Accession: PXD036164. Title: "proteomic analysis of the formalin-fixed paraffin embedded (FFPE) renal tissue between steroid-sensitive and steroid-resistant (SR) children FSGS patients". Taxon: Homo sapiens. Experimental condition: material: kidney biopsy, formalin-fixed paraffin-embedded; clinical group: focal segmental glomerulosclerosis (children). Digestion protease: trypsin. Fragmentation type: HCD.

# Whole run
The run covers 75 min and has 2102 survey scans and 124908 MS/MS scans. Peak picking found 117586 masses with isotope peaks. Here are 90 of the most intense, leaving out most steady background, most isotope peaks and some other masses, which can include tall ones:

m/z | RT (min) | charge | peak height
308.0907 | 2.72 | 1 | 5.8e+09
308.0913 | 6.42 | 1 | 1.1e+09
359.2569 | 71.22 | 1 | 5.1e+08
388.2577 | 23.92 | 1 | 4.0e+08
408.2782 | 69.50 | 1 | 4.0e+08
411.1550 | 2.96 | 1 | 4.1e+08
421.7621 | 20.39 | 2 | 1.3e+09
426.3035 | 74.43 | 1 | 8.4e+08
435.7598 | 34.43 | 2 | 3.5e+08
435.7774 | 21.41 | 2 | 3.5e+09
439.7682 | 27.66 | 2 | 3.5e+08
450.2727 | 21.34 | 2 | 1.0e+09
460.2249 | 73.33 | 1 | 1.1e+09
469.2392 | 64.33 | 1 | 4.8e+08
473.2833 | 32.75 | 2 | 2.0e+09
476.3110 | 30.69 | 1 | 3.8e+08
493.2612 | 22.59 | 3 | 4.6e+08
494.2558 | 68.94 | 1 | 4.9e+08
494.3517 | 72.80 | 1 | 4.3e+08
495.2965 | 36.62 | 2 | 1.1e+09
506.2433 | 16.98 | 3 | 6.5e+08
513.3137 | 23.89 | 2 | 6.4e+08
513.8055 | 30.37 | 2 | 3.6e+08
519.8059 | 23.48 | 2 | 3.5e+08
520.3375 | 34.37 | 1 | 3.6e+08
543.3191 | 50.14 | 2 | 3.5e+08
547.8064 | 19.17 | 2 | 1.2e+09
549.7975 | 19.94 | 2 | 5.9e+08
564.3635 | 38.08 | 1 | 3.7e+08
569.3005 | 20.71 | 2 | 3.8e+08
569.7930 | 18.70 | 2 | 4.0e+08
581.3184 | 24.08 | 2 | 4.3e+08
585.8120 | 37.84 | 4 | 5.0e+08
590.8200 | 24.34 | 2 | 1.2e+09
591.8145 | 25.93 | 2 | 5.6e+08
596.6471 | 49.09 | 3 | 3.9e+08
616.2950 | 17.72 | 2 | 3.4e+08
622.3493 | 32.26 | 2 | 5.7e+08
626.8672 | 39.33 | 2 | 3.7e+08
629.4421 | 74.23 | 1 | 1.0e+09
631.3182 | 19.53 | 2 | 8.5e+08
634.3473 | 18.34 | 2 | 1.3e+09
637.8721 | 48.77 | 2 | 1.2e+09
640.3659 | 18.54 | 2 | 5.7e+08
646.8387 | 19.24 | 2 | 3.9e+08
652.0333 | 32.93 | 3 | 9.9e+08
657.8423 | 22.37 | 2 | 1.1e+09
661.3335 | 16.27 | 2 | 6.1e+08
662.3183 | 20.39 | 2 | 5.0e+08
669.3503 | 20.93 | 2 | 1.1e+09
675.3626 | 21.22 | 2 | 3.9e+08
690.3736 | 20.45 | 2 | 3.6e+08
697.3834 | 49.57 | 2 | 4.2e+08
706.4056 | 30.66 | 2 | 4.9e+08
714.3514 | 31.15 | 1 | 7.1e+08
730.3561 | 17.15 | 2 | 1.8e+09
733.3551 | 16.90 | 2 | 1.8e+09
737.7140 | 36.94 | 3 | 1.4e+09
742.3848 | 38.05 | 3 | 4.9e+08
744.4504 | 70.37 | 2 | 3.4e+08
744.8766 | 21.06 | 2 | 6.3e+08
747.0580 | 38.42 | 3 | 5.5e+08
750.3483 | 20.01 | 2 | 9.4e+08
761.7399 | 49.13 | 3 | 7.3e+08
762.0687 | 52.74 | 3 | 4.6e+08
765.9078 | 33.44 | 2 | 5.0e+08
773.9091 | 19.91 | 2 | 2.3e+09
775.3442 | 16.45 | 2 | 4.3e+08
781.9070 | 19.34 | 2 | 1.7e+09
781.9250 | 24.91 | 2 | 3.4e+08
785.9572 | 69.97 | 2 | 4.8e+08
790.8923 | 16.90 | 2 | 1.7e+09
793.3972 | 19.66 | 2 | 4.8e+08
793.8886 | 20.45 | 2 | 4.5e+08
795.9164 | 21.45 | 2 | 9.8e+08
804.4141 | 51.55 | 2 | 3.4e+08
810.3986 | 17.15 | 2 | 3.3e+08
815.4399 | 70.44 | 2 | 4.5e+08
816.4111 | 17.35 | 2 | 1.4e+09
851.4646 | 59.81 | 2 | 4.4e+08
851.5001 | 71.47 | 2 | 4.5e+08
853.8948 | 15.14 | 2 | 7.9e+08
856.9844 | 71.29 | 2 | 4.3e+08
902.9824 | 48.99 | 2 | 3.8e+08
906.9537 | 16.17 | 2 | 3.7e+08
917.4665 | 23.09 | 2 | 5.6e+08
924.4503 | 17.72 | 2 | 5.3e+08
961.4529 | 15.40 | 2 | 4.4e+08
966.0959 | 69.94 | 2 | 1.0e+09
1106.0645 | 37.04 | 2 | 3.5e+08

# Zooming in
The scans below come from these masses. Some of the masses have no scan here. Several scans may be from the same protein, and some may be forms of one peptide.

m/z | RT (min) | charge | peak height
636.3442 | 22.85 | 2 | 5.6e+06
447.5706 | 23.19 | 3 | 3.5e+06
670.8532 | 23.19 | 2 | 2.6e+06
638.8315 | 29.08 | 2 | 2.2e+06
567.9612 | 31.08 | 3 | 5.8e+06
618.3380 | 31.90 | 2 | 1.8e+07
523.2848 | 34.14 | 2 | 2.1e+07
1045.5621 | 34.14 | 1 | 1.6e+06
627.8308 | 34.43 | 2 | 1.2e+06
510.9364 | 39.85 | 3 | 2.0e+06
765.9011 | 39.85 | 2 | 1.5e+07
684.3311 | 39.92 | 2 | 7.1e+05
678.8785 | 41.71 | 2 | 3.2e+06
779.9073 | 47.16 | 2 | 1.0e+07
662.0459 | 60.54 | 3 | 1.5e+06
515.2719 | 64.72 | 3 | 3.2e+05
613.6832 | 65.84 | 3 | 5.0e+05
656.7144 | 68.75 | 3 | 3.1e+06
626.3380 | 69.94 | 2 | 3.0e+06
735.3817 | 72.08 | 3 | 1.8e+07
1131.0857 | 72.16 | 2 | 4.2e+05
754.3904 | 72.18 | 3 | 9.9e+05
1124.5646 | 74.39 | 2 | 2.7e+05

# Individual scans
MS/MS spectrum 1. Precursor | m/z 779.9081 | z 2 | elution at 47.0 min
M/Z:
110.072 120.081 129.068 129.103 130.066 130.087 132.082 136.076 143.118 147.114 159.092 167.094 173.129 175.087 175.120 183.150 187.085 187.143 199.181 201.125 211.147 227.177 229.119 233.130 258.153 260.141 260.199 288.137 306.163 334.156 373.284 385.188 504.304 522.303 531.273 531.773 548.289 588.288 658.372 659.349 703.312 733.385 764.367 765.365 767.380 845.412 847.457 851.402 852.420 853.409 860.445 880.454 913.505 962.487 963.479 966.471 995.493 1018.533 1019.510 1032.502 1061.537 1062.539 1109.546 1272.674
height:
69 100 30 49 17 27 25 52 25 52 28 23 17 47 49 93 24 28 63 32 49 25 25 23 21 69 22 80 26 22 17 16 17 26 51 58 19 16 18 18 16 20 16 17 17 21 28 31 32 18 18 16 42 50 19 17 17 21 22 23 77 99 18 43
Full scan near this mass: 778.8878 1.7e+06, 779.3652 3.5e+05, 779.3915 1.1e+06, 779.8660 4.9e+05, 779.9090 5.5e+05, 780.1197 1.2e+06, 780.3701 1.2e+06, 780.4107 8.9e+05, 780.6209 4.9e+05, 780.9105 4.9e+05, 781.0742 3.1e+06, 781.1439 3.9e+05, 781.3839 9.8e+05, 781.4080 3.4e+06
Assignment: TWPLPLSTDQC[Carbamidomethyl]IK
Probability correct: 99%
From: Sodium-coupled monocarboxylate transporter 2 (SLC5A12, Q1EHB4)
Labelled peaks: 1062.539 y9 M+1; 288.137 b2; 1061.537 y9; 260.141 a2; 531.773 y9^2+ M+1; 147.114 y1; 531.273 y9^2+; 129.103 y1-H2O; 851.402 y7; 159.092 imm. W; 130.087 y1-NH3; 260.199 y2; 548.289 y4; 764.367 y6; 385.188 b3

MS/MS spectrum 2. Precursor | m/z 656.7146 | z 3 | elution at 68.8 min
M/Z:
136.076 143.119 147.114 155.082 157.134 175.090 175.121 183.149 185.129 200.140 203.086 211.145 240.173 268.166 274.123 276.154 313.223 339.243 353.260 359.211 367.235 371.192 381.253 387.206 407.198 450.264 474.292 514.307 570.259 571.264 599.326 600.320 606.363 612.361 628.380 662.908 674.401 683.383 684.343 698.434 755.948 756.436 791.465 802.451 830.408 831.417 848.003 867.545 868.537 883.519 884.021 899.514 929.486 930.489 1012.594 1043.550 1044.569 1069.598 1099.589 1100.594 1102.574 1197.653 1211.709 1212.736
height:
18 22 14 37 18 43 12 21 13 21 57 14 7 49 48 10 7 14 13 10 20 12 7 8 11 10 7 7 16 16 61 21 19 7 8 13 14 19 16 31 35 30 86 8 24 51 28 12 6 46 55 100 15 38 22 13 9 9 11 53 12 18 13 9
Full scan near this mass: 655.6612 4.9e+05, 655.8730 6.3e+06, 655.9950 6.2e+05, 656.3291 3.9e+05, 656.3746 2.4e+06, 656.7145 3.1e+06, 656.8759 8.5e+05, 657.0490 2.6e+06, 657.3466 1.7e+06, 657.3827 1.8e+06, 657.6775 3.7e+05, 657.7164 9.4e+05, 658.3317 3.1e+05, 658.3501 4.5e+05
Assignment: AMAIADALGK[Methyl]IPQTVLWR
Probability correct: 90%
From: UDP-glucuronosyltransferase 1A6 (UGT1A6, P19224) (or a close relative)
Labelled peaks: 899.514 y7; 791.465 y14^2+; 203.086 b2; 884.021 y16^2+ M+1; 274.123 b3; 883.519 y16^2+; 175.090 a2; 755.948 y13^2+; 698.434 y12^2+; 848.003 y15^2+; 1012.594 y8; 200.140 GK[Methyl] internal; 183.149 IP-CO internal; 606.363 y10^2+; 157.134 AI-CO internal; 674.401 y5; 211.145 IP internal; 662.908 y11^2+; 185.129 AI internal; 1211.709 y10; 371.192 AIAD internal; 175.121 y1; 450.264 y7^2+; 359.211 a4; 1069.598 b11; 387.206 b4; 802.451 y6; 313.223 LGK[Methyl] internal; 474.292 y3

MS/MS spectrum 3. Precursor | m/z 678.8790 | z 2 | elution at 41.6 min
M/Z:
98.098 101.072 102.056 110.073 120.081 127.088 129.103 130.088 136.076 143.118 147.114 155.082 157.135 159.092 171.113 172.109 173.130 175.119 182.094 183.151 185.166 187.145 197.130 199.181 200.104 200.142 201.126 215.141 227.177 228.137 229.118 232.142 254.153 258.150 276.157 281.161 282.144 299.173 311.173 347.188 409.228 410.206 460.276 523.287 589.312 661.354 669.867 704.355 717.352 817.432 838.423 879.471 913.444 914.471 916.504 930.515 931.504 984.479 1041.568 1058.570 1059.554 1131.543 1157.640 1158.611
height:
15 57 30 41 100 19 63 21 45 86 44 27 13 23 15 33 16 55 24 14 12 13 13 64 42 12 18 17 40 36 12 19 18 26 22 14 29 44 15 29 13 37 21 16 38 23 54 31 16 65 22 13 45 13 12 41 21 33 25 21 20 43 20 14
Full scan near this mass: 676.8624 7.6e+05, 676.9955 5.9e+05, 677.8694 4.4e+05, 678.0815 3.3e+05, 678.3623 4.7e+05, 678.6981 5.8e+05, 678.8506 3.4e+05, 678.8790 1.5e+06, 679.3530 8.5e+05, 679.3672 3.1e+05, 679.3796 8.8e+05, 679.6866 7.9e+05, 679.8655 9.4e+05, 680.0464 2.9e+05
Assignment: QAVQILDELAEK
Probability correct: 99%
From: Endophilin-A2 (SH3GL1, Q99961)
Labelled peaks: 817.432 y7; 129.103 y1-H2O; 101.072 a1; 669.867 p-H2O^2+; 147.114 y1; 299.173 b3; 200.104 b2; 930.515 y8; 589.312 y5; 410.206 b4-NH3; 172.109 a2; 704.355 y6; 102.056 imm. E; 282.144 b3-NH3; 347.188 y3; 182.094 b2-H2O; 276.157 y2; 1058.570 y9; 130.088 y1-NH3; 460.276 y4; 1157.640 y10; 523.287 b5-NH3; 281.161 b3-H2O; 879.471 b8-H2O

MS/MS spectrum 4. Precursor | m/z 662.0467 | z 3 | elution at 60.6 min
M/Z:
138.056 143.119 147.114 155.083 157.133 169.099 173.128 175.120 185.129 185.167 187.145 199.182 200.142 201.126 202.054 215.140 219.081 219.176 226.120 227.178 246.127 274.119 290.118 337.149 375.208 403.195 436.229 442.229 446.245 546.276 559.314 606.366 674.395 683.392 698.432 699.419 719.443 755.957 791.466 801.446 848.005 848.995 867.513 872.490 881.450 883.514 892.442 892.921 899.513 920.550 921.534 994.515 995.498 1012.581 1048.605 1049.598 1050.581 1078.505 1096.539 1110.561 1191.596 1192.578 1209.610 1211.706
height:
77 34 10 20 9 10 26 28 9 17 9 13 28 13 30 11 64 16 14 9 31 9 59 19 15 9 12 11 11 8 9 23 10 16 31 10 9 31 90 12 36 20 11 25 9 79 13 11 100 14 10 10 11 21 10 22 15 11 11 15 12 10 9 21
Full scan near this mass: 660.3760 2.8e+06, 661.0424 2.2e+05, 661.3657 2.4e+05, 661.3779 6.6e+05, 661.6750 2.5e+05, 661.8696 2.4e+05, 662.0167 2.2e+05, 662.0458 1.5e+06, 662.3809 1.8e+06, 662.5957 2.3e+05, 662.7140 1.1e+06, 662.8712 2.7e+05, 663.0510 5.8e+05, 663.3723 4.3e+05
Relative to scan 2, the neutral mass is about 16.00 Da heavier. The peaks in common include that scan's y7, y8, y10, y10^2+, y12^2+, y14^2+, y15^2+ and y16^2+. Shifted by that mass: scan 2's b2 to 219.081, b3 to 290.118, b4 to 403.195.
Assignment: AM[Oxidation]AIADALGK[Methyl]IPQTVLWR
Probability correct: 85%
From: UDP-glucuronosyltransferase 1A6 (UGT1A6, P19224) (or a close relative)
Labelled peaks: 899.513 y7; 791.466 y14^2+; 883.514 y16^2+; 219.081 b2; 290.118 b3; 848.005 y15^2+; 698.432 y12^2+; 175.120 y1; 200.142 GK[Methyl] internal; 173.128 TV-CO internal; 606.366 y10^2+; 1211.706 y10; 1012.581 y8; 155.083 b2-CH4SO; 375.208 a4; 226.120 b3-CH4SO; 201.126 TV internal; 674.395 y5; 185.129 AI internal; 403.195 b4; 157.133 AI-CO internal

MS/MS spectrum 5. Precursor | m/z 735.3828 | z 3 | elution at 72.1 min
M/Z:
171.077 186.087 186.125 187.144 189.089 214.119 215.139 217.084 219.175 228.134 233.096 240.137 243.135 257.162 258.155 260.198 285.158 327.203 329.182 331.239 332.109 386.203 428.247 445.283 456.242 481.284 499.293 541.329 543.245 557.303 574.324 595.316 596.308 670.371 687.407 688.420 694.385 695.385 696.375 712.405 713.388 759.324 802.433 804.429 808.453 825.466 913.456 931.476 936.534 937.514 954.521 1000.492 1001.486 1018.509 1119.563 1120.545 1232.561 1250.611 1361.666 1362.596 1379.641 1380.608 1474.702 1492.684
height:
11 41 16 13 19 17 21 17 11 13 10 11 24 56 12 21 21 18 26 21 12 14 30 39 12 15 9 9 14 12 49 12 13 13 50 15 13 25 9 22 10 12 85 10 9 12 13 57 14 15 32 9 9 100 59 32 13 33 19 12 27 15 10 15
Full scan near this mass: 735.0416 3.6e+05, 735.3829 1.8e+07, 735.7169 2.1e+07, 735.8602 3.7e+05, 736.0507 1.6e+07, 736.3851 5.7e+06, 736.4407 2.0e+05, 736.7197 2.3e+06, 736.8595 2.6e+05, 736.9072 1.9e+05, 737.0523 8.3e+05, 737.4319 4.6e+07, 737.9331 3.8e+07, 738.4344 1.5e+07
Assignment: GAGVTLNVLEMTSEDLENALK
Probability correct: 99%
From: UDP-glucuronosyltransferase 1A6 (UGT1A6, P19224) (or a close relative)
Labelled peaks: 1018.509 y9; 802.433 y7; 1119.563 y10; 931.476 y8; 257.162 a4; 687.407 y6; 574.324 y5; 186.087 b3; 445.283 y4; 1250.611 y11; 954.521 b10; 428.247 y4-NH3; 1379.641 y12; 329.182 TLN internal; 695.385 b8-NH3; 243.135 LE internal; 712.405 b8; 285.158 b4; 260.198 y2; 331.239 y3; 215.139 TL internal; 189.089 TS internal; 327.203 LNV internal; 214.119 NV internal; 217.084 SE internal; 186.125 NV-CO internal; 481.284 b6-H2O; 937.514 b10-NH3; 936.534 b10-H2O; 386.203 b5; 596.308 b7-NH3; 187.144 TL-CO internal; 670.371 y6-NH3; 694.385 b8-H2O; 913.456 y8-H2O; 228.134 LN internal; 332.109 SED internal; 595.316 b7-H2O; 1362.596 y12-NH3; 557.303 y5-NH3; 171.077 TS-H2O internal; 1474.702 y13-H2O; 233.096 MT internal; 1001.486 y9-NH3; 808.453 b9-NH3; 1000.492 y9-H2O; 499.293 b6

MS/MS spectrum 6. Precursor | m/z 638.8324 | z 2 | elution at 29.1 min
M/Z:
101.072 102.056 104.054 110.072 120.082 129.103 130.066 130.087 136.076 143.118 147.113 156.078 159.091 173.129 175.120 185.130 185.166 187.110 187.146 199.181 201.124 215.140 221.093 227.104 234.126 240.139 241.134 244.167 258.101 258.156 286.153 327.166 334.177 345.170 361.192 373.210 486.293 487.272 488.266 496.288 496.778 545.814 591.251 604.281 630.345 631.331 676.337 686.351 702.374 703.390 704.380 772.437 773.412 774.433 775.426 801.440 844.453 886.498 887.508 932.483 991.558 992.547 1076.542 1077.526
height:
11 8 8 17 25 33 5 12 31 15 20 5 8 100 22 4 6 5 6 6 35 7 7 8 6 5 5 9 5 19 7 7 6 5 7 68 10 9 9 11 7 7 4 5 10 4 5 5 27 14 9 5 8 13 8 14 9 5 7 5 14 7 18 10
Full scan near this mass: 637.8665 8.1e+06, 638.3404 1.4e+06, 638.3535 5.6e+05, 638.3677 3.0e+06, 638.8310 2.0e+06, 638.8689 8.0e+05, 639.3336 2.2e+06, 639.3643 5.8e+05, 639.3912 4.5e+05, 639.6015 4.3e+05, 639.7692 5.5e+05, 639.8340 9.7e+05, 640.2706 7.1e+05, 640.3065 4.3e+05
Assignment: SLGSMVSEIPEK
Probability correct: 99%
From: UDP-glucuronosyltransferase 1A6 (UGT1A6, P19224) (or a close relative)
Labelled peaks: 173.129 a2; 373.210 y3; 201.124 b2; 129.103 y1-H2O; 702.374 y6; 147.113 y1; 1076.542 y10; 801.440 y7; 130.087 y1-NH3; 486.293 y4; 104.054 imm. M; 102.056 imm. E; 227.104 PE internal; 327.166 b4-H2O; 240.139 b3-H2O; 187.110 VS internal; 932.483 y8; 345.170 b4

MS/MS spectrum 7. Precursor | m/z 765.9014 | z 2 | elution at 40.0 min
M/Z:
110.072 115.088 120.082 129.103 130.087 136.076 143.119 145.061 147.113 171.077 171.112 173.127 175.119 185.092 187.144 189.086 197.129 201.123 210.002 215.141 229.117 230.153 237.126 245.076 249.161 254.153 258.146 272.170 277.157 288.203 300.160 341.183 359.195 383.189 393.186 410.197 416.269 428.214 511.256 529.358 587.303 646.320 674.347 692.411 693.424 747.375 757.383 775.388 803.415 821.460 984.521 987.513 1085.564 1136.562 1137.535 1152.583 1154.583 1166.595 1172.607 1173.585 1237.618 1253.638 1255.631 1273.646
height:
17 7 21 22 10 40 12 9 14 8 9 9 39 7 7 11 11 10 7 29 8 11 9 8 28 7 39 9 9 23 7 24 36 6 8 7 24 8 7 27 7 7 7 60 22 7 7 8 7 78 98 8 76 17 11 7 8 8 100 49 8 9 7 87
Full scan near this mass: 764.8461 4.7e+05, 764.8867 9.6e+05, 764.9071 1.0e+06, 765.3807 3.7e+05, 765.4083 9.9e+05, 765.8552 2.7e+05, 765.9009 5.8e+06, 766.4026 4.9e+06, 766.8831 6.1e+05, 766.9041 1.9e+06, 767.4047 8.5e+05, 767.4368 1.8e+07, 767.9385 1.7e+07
Assignment: SGITSTYEYLQLR
Probability correct: 99%
From: Sodium-coupled monocarboxylate transporter 2 (SLC5A12, Q1EHB4)
Labelled peaks: 1172.607 y9; 984.521 y7; 1273.646 y10; 821.460 y6; 1085.564 y8; 692.411 y5; 136.076 imm. Y; 258.146 b3; 175.119 y1; 359.195 b4; 215.141 IT internal; 249.161 YL-CO internal; 341.183 b4-H2O; 416.269 y3; 288.203 y2; 143.119 GI-CO internal; 197.129 IT-H2O internal; 189.086 TS internal; 230.153 a3; 277.157 YL internal; 145.061 b2; 171.112 GI internal; 171.077 TS-H2O internal; 428.214 b5-H2O; 1154.583 y9-H2O; 187.144 IT-CO internal; 1255.631 y10-H2O; 757.383 p-NH3^2+

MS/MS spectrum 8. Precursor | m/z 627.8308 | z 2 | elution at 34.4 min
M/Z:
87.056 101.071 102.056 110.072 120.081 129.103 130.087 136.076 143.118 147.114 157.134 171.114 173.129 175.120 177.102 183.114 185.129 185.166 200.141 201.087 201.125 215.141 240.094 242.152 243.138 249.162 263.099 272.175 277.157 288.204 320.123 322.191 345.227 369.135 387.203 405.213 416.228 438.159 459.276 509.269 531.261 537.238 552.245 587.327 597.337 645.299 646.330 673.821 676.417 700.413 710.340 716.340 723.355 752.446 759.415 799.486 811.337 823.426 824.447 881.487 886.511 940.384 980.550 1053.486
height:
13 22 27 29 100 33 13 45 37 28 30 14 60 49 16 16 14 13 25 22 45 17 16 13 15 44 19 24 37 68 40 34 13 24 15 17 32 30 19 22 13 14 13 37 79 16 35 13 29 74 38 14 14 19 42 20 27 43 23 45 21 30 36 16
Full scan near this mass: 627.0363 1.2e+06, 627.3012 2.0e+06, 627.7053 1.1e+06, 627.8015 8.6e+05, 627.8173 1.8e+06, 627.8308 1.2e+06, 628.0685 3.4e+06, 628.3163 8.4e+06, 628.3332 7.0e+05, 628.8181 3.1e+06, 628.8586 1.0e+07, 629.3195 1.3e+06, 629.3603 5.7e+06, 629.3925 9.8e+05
Assignment: [Gln->pyro-Glu]-QGAESVLQNGLR
Probability correct: 99%
From: Sodium-coupled monocarboxylate transporter 2 (SLC5A12, Q1EHB4)
Labelled peaks: 700.413 y6; 288.204 y2; 175.120 y1; 587.327 y5; 438.159 b5-H2O; 102.056 imm. E; 369.135 b4; 101.071 imm. Q; 886.511 y8; 799.486 y7; 459.276 y4; 240.094 b3; 537.238 b6-H2O; 345.227 y3; 87.056 imm. N

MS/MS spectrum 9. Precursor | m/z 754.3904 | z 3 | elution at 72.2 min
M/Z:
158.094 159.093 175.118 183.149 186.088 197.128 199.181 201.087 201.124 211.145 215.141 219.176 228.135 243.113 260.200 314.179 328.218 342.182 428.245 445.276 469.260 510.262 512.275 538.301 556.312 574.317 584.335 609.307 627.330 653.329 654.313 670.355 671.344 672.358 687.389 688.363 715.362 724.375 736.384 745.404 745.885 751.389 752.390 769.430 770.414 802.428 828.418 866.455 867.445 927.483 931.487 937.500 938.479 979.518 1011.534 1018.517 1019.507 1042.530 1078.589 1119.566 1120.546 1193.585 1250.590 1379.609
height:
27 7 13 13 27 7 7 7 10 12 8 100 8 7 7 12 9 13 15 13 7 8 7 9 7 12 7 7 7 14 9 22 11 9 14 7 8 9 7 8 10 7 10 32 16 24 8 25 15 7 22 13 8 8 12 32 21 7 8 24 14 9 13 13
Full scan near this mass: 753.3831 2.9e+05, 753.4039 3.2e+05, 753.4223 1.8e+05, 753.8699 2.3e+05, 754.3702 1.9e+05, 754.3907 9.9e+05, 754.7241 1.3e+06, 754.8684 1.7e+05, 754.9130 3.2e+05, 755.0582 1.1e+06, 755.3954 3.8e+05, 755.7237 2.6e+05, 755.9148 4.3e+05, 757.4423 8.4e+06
Relative to scan 5, this peptide measures about 57.02 Da heavier. Recurring here: that scan's y2, y4, y5, y7, y8, y9, y10 and y11. Moved by the same mass: that scan's b3 to 243.113, b4 to 342.182, b6 to 556.312, b8 to 769.430, b10 to 1011.534.
Assignment: [Carbamidomethyl]-GAGVTLNVLEMTSEDLENALK
Probability correct: 70%
From: UDP-glucuronosyltransferase 1A6 (UGT1A6, P19224) (or a close relative), if the peptide is right
Labelled peaks: 769.430 b8; 1018.517 y9; 186.088 b2; 158.094 a2; 1119.566 y10; 802.428 y7; 670.355 b7; 931.487 y8; 428.245 y4-NH3; 653.329 b7-NH3; 342.182 b4; 1250.590 y11; 1379.609 y12; 445.276 y4; 1011.534 b10; 574.317 y5; 752.390 b8-NH3; 201.124 VT internal; 538.301 b6-H2O; 215.141 TL internal; 228.135 LN internal; 260.200 y2; 197.128 TL-H2O internal; 556.312 b6; 243.113 b3

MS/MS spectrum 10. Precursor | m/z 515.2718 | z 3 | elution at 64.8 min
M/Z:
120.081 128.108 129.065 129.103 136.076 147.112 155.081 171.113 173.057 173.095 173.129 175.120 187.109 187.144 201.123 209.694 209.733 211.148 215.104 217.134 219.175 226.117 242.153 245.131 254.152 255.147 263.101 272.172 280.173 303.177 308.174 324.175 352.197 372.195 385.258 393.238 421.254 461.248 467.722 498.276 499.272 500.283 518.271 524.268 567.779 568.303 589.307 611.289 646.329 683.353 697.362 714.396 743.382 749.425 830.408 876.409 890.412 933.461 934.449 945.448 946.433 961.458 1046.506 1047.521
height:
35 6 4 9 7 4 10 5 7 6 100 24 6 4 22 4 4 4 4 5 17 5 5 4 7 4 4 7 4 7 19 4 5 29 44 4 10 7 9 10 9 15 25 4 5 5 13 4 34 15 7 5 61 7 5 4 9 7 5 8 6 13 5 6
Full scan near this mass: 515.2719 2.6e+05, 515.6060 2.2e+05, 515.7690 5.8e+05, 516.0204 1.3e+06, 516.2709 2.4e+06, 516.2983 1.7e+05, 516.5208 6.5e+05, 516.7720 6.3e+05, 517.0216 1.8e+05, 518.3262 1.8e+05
Assignment: [Carbamidomethyl]-LHIFDFDVDPLR
Probability correct: 55%
Other candidates: LH[Carbamidomethyl]IFDFDVDPLR (prob. 35%)
The peaks do not settle the modification site.
From: Sodium-coupled monocarboxylate transporter 2 (SLC5A12, Q1EHB4)
Labelled peaks under the best match: 385.258 y3; 120.081 imm. F; 175.120 y1; 308.174 b2; 683.353 b5; 500.283 y4; 421.254 b3; 945.448 b7; 697.362 y6-NH3; 171.113 b1; 830.408 b6; 280.173 a2

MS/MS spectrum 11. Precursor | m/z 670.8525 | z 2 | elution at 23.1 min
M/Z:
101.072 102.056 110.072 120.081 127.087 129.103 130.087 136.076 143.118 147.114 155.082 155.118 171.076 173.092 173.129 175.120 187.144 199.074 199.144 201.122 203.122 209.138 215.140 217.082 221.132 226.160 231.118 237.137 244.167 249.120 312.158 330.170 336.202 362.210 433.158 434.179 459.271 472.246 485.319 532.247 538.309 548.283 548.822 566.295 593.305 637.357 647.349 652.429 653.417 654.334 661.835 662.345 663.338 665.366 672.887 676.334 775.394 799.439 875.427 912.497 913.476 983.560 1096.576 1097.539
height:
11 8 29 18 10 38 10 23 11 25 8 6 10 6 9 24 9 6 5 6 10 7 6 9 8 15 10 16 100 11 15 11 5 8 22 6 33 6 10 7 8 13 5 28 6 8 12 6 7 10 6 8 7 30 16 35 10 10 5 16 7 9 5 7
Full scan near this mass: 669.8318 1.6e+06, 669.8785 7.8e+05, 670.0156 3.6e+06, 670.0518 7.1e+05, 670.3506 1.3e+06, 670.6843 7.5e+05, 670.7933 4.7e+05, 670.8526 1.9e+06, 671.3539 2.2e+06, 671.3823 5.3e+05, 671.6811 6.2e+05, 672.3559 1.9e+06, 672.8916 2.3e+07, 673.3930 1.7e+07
Assignment: ESLVHVPGYDPK
Probability correct: 99%
From: Sodium-coupled monocarboxylate transporter 2 (SLC5A12, Q1EHB4)
Labelled peaks: 244.167 y2; 129.103 y1-H2O; 676.334 y6; 665.366 b6; 110.072 imm. H; 566.295 b5; 147.114 y1; 136.076 imm. Y; 237.137 VH internal; 312.158 b3-H2O; 548.283 b5-H2O; 647.349 b6-H2O; 330.170 b3; 127.087 PG-CO internal; 775.394 y7; 130.087 y1-NH3; 217.082 b2; 662.345 p-NH3^2+; 102.056 a1; 155.082 PG internal; 1097.539 b10; 199.074 b2-H2O; 661.835 p-H2O^2+

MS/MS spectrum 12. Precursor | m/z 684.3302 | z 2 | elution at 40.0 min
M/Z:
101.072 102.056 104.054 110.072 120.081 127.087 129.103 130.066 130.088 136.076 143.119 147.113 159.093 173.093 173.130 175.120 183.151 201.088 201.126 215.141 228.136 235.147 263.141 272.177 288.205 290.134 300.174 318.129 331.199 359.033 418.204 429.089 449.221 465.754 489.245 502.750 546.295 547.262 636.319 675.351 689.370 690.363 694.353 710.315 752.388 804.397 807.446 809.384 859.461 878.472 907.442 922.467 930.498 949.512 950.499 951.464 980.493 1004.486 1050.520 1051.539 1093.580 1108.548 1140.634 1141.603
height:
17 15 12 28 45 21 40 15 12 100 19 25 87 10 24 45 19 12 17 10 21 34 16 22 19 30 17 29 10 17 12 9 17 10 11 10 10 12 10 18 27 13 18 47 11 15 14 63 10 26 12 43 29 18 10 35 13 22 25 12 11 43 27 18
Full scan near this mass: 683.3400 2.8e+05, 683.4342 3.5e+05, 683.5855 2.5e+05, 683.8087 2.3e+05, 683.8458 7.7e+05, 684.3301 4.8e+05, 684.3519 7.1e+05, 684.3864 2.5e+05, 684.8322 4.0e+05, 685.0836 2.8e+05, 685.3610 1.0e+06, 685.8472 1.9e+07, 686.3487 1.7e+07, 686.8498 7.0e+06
Assignment: MWVFEETVNGR
Probability correct: 99%
From: Glycerol-3-phosphate dehydrogenase 1-like protein (GPD1L, Q8N335)
Labelled peaks: 159.093 imm. W; 120.081 imm. F; 175.120 y1; 951.464 y8; 290.134 a2; 318.129 b2; 1050.520 y9; 675.351 y6; 102.056 imm. E; 804.397 y7; 104.054 imm. M; 546.295 y5

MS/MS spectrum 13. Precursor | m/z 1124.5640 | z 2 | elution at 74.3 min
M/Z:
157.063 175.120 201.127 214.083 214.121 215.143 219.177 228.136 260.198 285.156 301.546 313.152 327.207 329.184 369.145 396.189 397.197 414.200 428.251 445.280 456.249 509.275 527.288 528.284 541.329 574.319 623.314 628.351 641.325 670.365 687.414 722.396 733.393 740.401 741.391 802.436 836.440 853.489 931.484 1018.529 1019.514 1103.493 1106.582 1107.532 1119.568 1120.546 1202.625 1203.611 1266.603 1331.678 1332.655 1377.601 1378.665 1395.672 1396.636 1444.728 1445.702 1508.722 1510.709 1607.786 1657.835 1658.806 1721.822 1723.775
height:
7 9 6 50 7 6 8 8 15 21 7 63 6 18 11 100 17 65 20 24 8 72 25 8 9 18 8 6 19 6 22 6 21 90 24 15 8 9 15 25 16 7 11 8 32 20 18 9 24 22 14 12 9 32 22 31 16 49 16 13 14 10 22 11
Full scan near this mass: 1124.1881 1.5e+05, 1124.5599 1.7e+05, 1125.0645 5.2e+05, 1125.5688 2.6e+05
Against scan 5, the neutral mass is about 43.99 Da heavier. Recurring here: that scan's y2, y4, y5, y6, y7, y8, y9 and y10.
Assignment: [Formyl]-GAGVTLNVLEM[Oxidation]TSEDLENALK
Probability correct: 90%
From: UDP-glucuronosyltransferase 1A6 (UGT1A6, P19224) (or a close relative)
Labelled peaks: 396.189 b5-H2O; 740.401 b8; 509.275 b6-H2O; 414.200 b5; 313.152 b4; 214.083 b3; 1508.722 y13; 1119.568 y10; 1444.728 y13-CH4SO; 1018.529 y9; 527.288 b6; 445.280 y4; 1266.603 y11; 687.414 y6; 1721.822 y15; 285.156 a4; 428.251 y4-NH3; 641.325 b7; 329.184 TLN internal; 574.319 y5; 260.198 y2; 802.436 y7; 931.484 y8; 1657.835 y15-CH4SO; 1607.786 y14; 1377.601 y12-H2O; 853.489 b9; 228.136 LN internal; 836.440 b9-NH3; 456.249 NVLE internal; 623.314 b7-H2O; 214.121 NV internal; 157.063 b2; 327.207 LNV internal; 201.127 VT internal; 670.365 y6-NH3; 722.396 b8-H2O

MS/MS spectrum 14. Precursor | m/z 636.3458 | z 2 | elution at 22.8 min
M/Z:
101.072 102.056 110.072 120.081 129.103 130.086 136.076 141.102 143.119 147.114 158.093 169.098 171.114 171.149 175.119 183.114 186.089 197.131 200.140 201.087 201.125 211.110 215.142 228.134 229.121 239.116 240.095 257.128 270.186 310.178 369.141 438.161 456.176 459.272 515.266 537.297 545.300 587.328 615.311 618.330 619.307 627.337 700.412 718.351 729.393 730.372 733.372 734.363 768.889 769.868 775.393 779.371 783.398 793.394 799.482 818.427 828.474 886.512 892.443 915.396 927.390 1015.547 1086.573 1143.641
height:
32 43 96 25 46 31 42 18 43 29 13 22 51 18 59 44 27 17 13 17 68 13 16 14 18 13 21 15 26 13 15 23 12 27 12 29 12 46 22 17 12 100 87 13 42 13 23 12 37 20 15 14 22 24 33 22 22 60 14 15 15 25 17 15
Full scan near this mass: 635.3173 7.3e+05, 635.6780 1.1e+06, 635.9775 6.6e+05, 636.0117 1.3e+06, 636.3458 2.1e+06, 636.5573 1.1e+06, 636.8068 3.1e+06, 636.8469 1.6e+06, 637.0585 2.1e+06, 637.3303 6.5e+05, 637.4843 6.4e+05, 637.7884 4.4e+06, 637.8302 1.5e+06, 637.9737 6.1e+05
Against scan 8, this peptide measures about 17.03 Da heavier. Shared peaks include scan 8's y1, y4, y5, y6, y7 and y8. Shifted by that mass: that scan's b3 to 257.128.
Assignment: QGAESVLQNGLR
Probability correct: 99%
From: Sodium-coupled monocarboxylate transporter 2 (SLC5A12, Q1EHB4)
Labelled peaks: 627.337 p-H2O^2+; 700.412 y6; 886.512 y8; 175.119 y1; 587.328 y5; 102.056 imm. E; 799.482 y7; 101.072 a1; 459.272 y4; 186.089 b2; 1015.547 y9; 240.095 b3-NH3; 369.141 b4-NH3; 257.128 b3; 158.093 a2; 239.116 b3-H2O; 456.176 b5-NH3

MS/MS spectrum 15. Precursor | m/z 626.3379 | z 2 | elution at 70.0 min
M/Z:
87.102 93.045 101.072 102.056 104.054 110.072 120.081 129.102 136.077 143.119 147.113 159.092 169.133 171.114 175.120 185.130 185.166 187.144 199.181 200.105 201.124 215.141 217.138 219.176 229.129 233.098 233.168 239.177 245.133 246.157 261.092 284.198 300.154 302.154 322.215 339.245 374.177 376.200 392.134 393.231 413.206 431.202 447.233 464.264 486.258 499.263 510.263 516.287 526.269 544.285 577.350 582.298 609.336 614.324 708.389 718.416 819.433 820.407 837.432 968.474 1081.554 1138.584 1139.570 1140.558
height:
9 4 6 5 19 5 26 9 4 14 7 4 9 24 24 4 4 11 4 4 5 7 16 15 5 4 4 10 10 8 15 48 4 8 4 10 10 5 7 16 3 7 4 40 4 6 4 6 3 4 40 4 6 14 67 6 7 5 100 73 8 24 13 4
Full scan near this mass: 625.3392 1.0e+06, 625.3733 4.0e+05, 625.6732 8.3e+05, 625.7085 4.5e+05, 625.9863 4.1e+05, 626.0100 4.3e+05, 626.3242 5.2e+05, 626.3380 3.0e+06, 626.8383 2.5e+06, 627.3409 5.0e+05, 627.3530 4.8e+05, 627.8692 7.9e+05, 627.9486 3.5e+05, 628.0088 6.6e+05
Assignment: LGLMEMIAFAR
Probability correct: 99%
From: Glycerol-3-phosphate dehydrogenase 1-like protein (GPD1L, Q8N335)
Labelled peaks: 837.432 y7; 968.474 y8; 708.389 y6; 284.198 b3; 577.350 y5; 464.264 y4; 120.081 imm. F; 1138.584 y10; 175.120 y1; 171.114 b2; 104.054 imm. M; 217.138 LM-CO internal; 393.231 y3; 261.092 ME internal; 143.119 a2; 374.177 LME internal; 245.133 LM internal; 302.154 GLM internal; 246.157 y2; 1081.554 y9; 431.202 GLME internal; 819.433 y7-H2O; 392.134 MEM internal; 516.287 a5; 376.200 y3-NH3; 102.056 imm. E; 229.129 y2-NH3; 820.407 y7-NH3; 233.098 ME-CO internal; 447.233 y4-NH3; 185.130 IA internal; 544.285 b5; 526.269 b5-H2O

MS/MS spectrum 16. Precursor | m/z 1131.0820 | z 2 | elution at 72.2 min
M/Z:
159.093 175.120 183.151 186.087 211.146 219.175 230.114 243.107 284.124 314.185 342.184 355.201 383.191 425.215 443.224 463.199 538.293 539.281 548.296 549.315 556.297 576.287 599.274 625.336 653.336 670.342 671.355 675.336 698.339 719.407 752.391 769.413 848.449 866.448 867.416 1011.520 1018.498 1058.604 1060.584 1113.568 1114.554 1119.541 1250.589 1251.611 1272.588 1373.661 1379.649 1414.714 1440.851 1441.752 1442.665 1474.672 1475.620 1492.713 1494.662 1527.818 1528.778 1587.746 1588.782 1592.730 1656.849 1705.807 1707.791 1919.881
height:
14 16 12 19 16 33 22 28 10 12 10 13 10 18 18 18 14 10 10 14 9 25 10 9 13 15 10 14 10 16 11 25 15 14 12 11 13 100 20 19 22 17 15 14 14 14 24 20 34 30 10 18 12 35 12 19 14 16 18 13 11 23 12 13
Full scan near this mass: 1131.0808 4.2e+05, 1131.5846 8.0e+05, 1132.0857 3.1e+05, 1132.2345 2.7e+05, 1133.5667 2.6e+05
Relative to scan 5, the neutral mass is about 57.02 Da heavier. Shared peaks include scan 5's y9, y10, y11 and y12. Moved by the same mass: that scan's b3 to 243.107, b5 to 443.224, b8 to 769.413.
Assignment: [Carbamidomethyl]-GAGVTLNVLEMTSEDLENALK
Probability correct: 70%
From: UDP-glucuronosyltransferase 1A6 (UGT1A6, P19224) (or a close relative), if the peptide is right
Labelled peaks: 1492.713 y13; 243.107 b3; 769.413 b8; 1379.649 y12; 1705.807 y15; 186.087 b2; 425.215 b5-H2O; 1474.672 y13-H2O; 443.224 b5; 1119.541 y10; 1250.589 y11; 670.342 b7; 538.293 b6-H2O; 1018.498 y9; 653.336 b7-NH3; 752.391 b8-NH3; 1442.665 b14-NH3; 556.297 b6

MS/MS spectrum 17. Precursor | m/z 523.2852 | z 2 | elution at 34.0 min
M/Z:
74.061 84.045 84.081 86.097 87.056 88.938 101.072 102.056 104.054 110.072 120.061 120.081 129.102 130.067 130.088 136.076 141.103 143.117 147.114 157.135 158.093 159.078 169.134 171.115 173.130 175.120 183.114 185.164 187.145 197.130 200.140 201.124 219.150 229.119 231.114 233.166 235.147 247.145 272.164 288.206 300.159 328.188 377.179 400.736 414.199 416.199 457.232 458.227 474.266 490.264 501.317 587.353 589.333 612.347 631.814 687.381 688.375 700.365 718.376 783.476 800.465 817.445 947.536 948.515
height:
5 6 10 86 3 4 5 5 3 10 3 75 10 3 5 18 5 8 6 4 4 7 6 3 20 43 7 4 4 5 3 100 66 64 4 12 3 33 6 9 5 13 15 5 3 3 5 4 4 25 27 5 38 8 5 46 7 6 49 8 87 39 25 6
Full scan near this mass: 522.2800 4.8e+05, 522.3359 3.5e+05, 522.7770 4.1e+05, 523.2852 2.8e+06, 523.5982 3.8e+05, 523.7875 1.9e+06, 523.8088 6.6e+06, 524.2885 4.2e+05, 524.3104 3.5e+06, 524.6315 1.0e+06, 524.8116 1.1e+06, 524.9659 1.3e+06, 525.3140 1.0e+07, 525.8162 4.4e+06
Assignment: DIVEVLSDR
Probability correct: 99%
From: UDP-glucuronosyltransferase 1A6 (UGT1A6, P19224)
Labelled peaks: 201.124 a2; 86.097 imm. L/I; 229.119 b2; 718.376 y6; 175.120 y1; 817.445 y7; 589.333 y5; 490.264 y4; 377.179 y3; 328.188 b3; 84.045 imm. E-H2O; 700.365 y6-H2O; 457.232 b4; 102.056 imm. E; 158.093 y1-NH3

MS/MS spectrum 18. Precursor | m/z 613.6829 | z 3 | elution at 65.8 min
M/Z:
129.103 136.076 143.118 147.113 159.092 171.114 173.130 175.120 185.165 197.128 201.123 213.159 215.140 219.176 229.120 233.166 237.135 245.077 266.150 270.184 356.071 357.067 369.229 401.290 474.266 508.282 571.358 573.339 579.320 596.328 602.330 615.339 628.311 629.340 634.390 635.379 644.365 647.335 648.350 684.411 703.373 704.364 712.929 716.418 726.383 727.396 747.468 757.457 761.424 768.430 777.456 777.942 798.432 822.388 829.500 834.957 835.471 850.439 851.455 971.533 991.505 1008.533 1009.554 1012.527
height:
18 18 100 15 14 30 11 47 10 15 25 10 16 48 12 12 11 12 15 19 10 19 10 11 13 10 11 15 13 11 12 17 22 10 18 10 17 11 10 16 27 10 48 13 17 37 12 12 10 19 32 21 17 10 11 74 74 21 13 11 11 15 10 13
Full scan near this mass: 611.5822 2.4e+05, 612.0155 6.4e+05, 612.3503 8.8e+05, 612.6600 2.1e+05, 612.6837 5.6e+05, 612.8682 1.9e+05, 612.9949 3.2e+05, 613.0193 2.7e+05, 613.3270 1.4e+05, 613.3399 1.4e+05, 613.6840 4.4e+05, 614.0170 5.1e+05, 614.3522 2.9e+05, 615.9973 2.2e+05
Assignment: GIDEGPEGLK[Methyl]LISDIIR
Probability correct: 80%
Other candidates: GIDEGPE[Methyl]GLKLISDIIR (prob. 5%)
The peaks do not settle the modification site.
From: Glycerol-3-phosphate dehydrogenase 1-like protein (GPD1L, Q8N335)
Labelled peaks under the best match: 143.118 a2; 834.957 y15^2+; 712.929 y13^2+; 175.120 y1; 777.456 y14^2+; 171.114 b2; 768.430 y14-H2O^2+; 684.411 y12^2+; 716.418 y6; 401.290 y3; 571.358 y10^2+; 829.500 y7

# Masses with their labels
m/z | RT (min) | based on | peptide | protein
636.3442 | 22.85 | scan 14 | QGAESVLQNGLR | SLC5A12
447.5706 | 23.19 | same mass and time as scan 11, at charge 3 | ESLVHVPGYDPK | SLC5A12
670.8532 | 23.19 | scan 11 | ESLVHVPGYDPK | SLC5A12
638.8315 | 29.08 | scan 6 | SLGSMVSEIPEK | UGT1A6 (or a close relative)
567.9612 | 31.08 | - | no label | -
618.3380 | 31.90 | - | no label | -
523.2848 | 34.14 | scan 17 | DIVEVLSDR | UGT1A6
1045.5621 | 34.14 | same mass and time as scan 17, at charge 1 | DIVEVLSDR | UGT1A6
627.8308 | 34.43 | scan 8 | [Gln->pyro-Glu]-QGAESVLQNGLR | SLC5A12
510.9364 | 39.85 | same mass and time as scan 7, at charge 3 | SGITSTYEYLQLR | SLC5A12
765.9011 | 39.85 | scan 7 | SGITSTYEYLQLR | SLC5A12
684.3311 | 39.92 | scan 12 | MWVFEETVNGR | GPD1L
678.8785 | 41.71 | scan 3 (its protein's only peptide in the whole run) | QAVQILDELAEK | SH3GL1 (rests on one peptide)
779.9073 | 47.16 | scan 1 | TWPLPLSTDQC[Carbamidomethyl]IK | SLC5A12
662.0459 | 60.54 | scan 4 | AM[Oxidation]AIADALGK[Methyl]IPQTVLWR | UGT1A6 (or a close relative)
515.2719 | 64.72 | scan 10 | [Carbamidomethyl]-LHIFDFDVDPLR (site uncertain) | SLC5A12
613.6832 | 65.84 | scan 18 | GIDEGPEGLK[Methyl]LISDIIR (site uncertain) | GPD1L
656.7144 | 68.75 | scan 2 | AMAIADALGK[Methyl]IPQTVLWR | UGT1A6 (or a close relative)
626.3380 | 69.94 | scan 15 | LGLMEMIAFAR | GPD1L
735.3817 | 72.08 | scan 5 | GAGVTLNVLEMTSEDLENALK | UGT1A6 (or a close relative)
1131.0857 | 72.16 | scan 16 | [Carbamidomethyl]-GAGVTLNVLEMTSEDLENALK (uncertain) | UGT1A6 (or a close relative), if the peptide is right
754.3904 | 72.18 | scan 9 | [Carbamidomethyl]-GAGVTLNVLEMTSEDLENALK (uncertain) | UGT1A6 (or a close relative), if the peptide is right
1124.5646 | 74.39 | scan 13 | [Formyl]-GAGVTLNVLEM[Oxidation]TSEDLENALK | UGT1A6 (or a close relative)

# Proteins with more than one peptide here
- Scans 1, 7, 8, 10, 11 and 14: 5 peptides of Sodium-coupled monocarboxylate transporter 2 (SLC5A12, Q1EHB4). These scans cover residues 106-118, 223-234, 466-478, 580-591 and 593-604 of its 618 residues.
- Scans 2, 4, 5, 6, 13 and 17: 4 peptides of UDP-glucuronosyltransferase 1A6 (UGT1A6, P19224). These scans cover residues 44-52, 305-316, 318-335 and 407-427 of its 532 residues. 3 of the peptides could also come from a close relative. Scans 9 and 16 may belong here too.
- Scans 12, 15 and 18: 3 peptides of Glycerol-3-phosphate dehydrogenase 1-like protein (GPD1L, Q8N335). These scans cover residues 40-50, 123-139 and 232-242 of its 351 residues.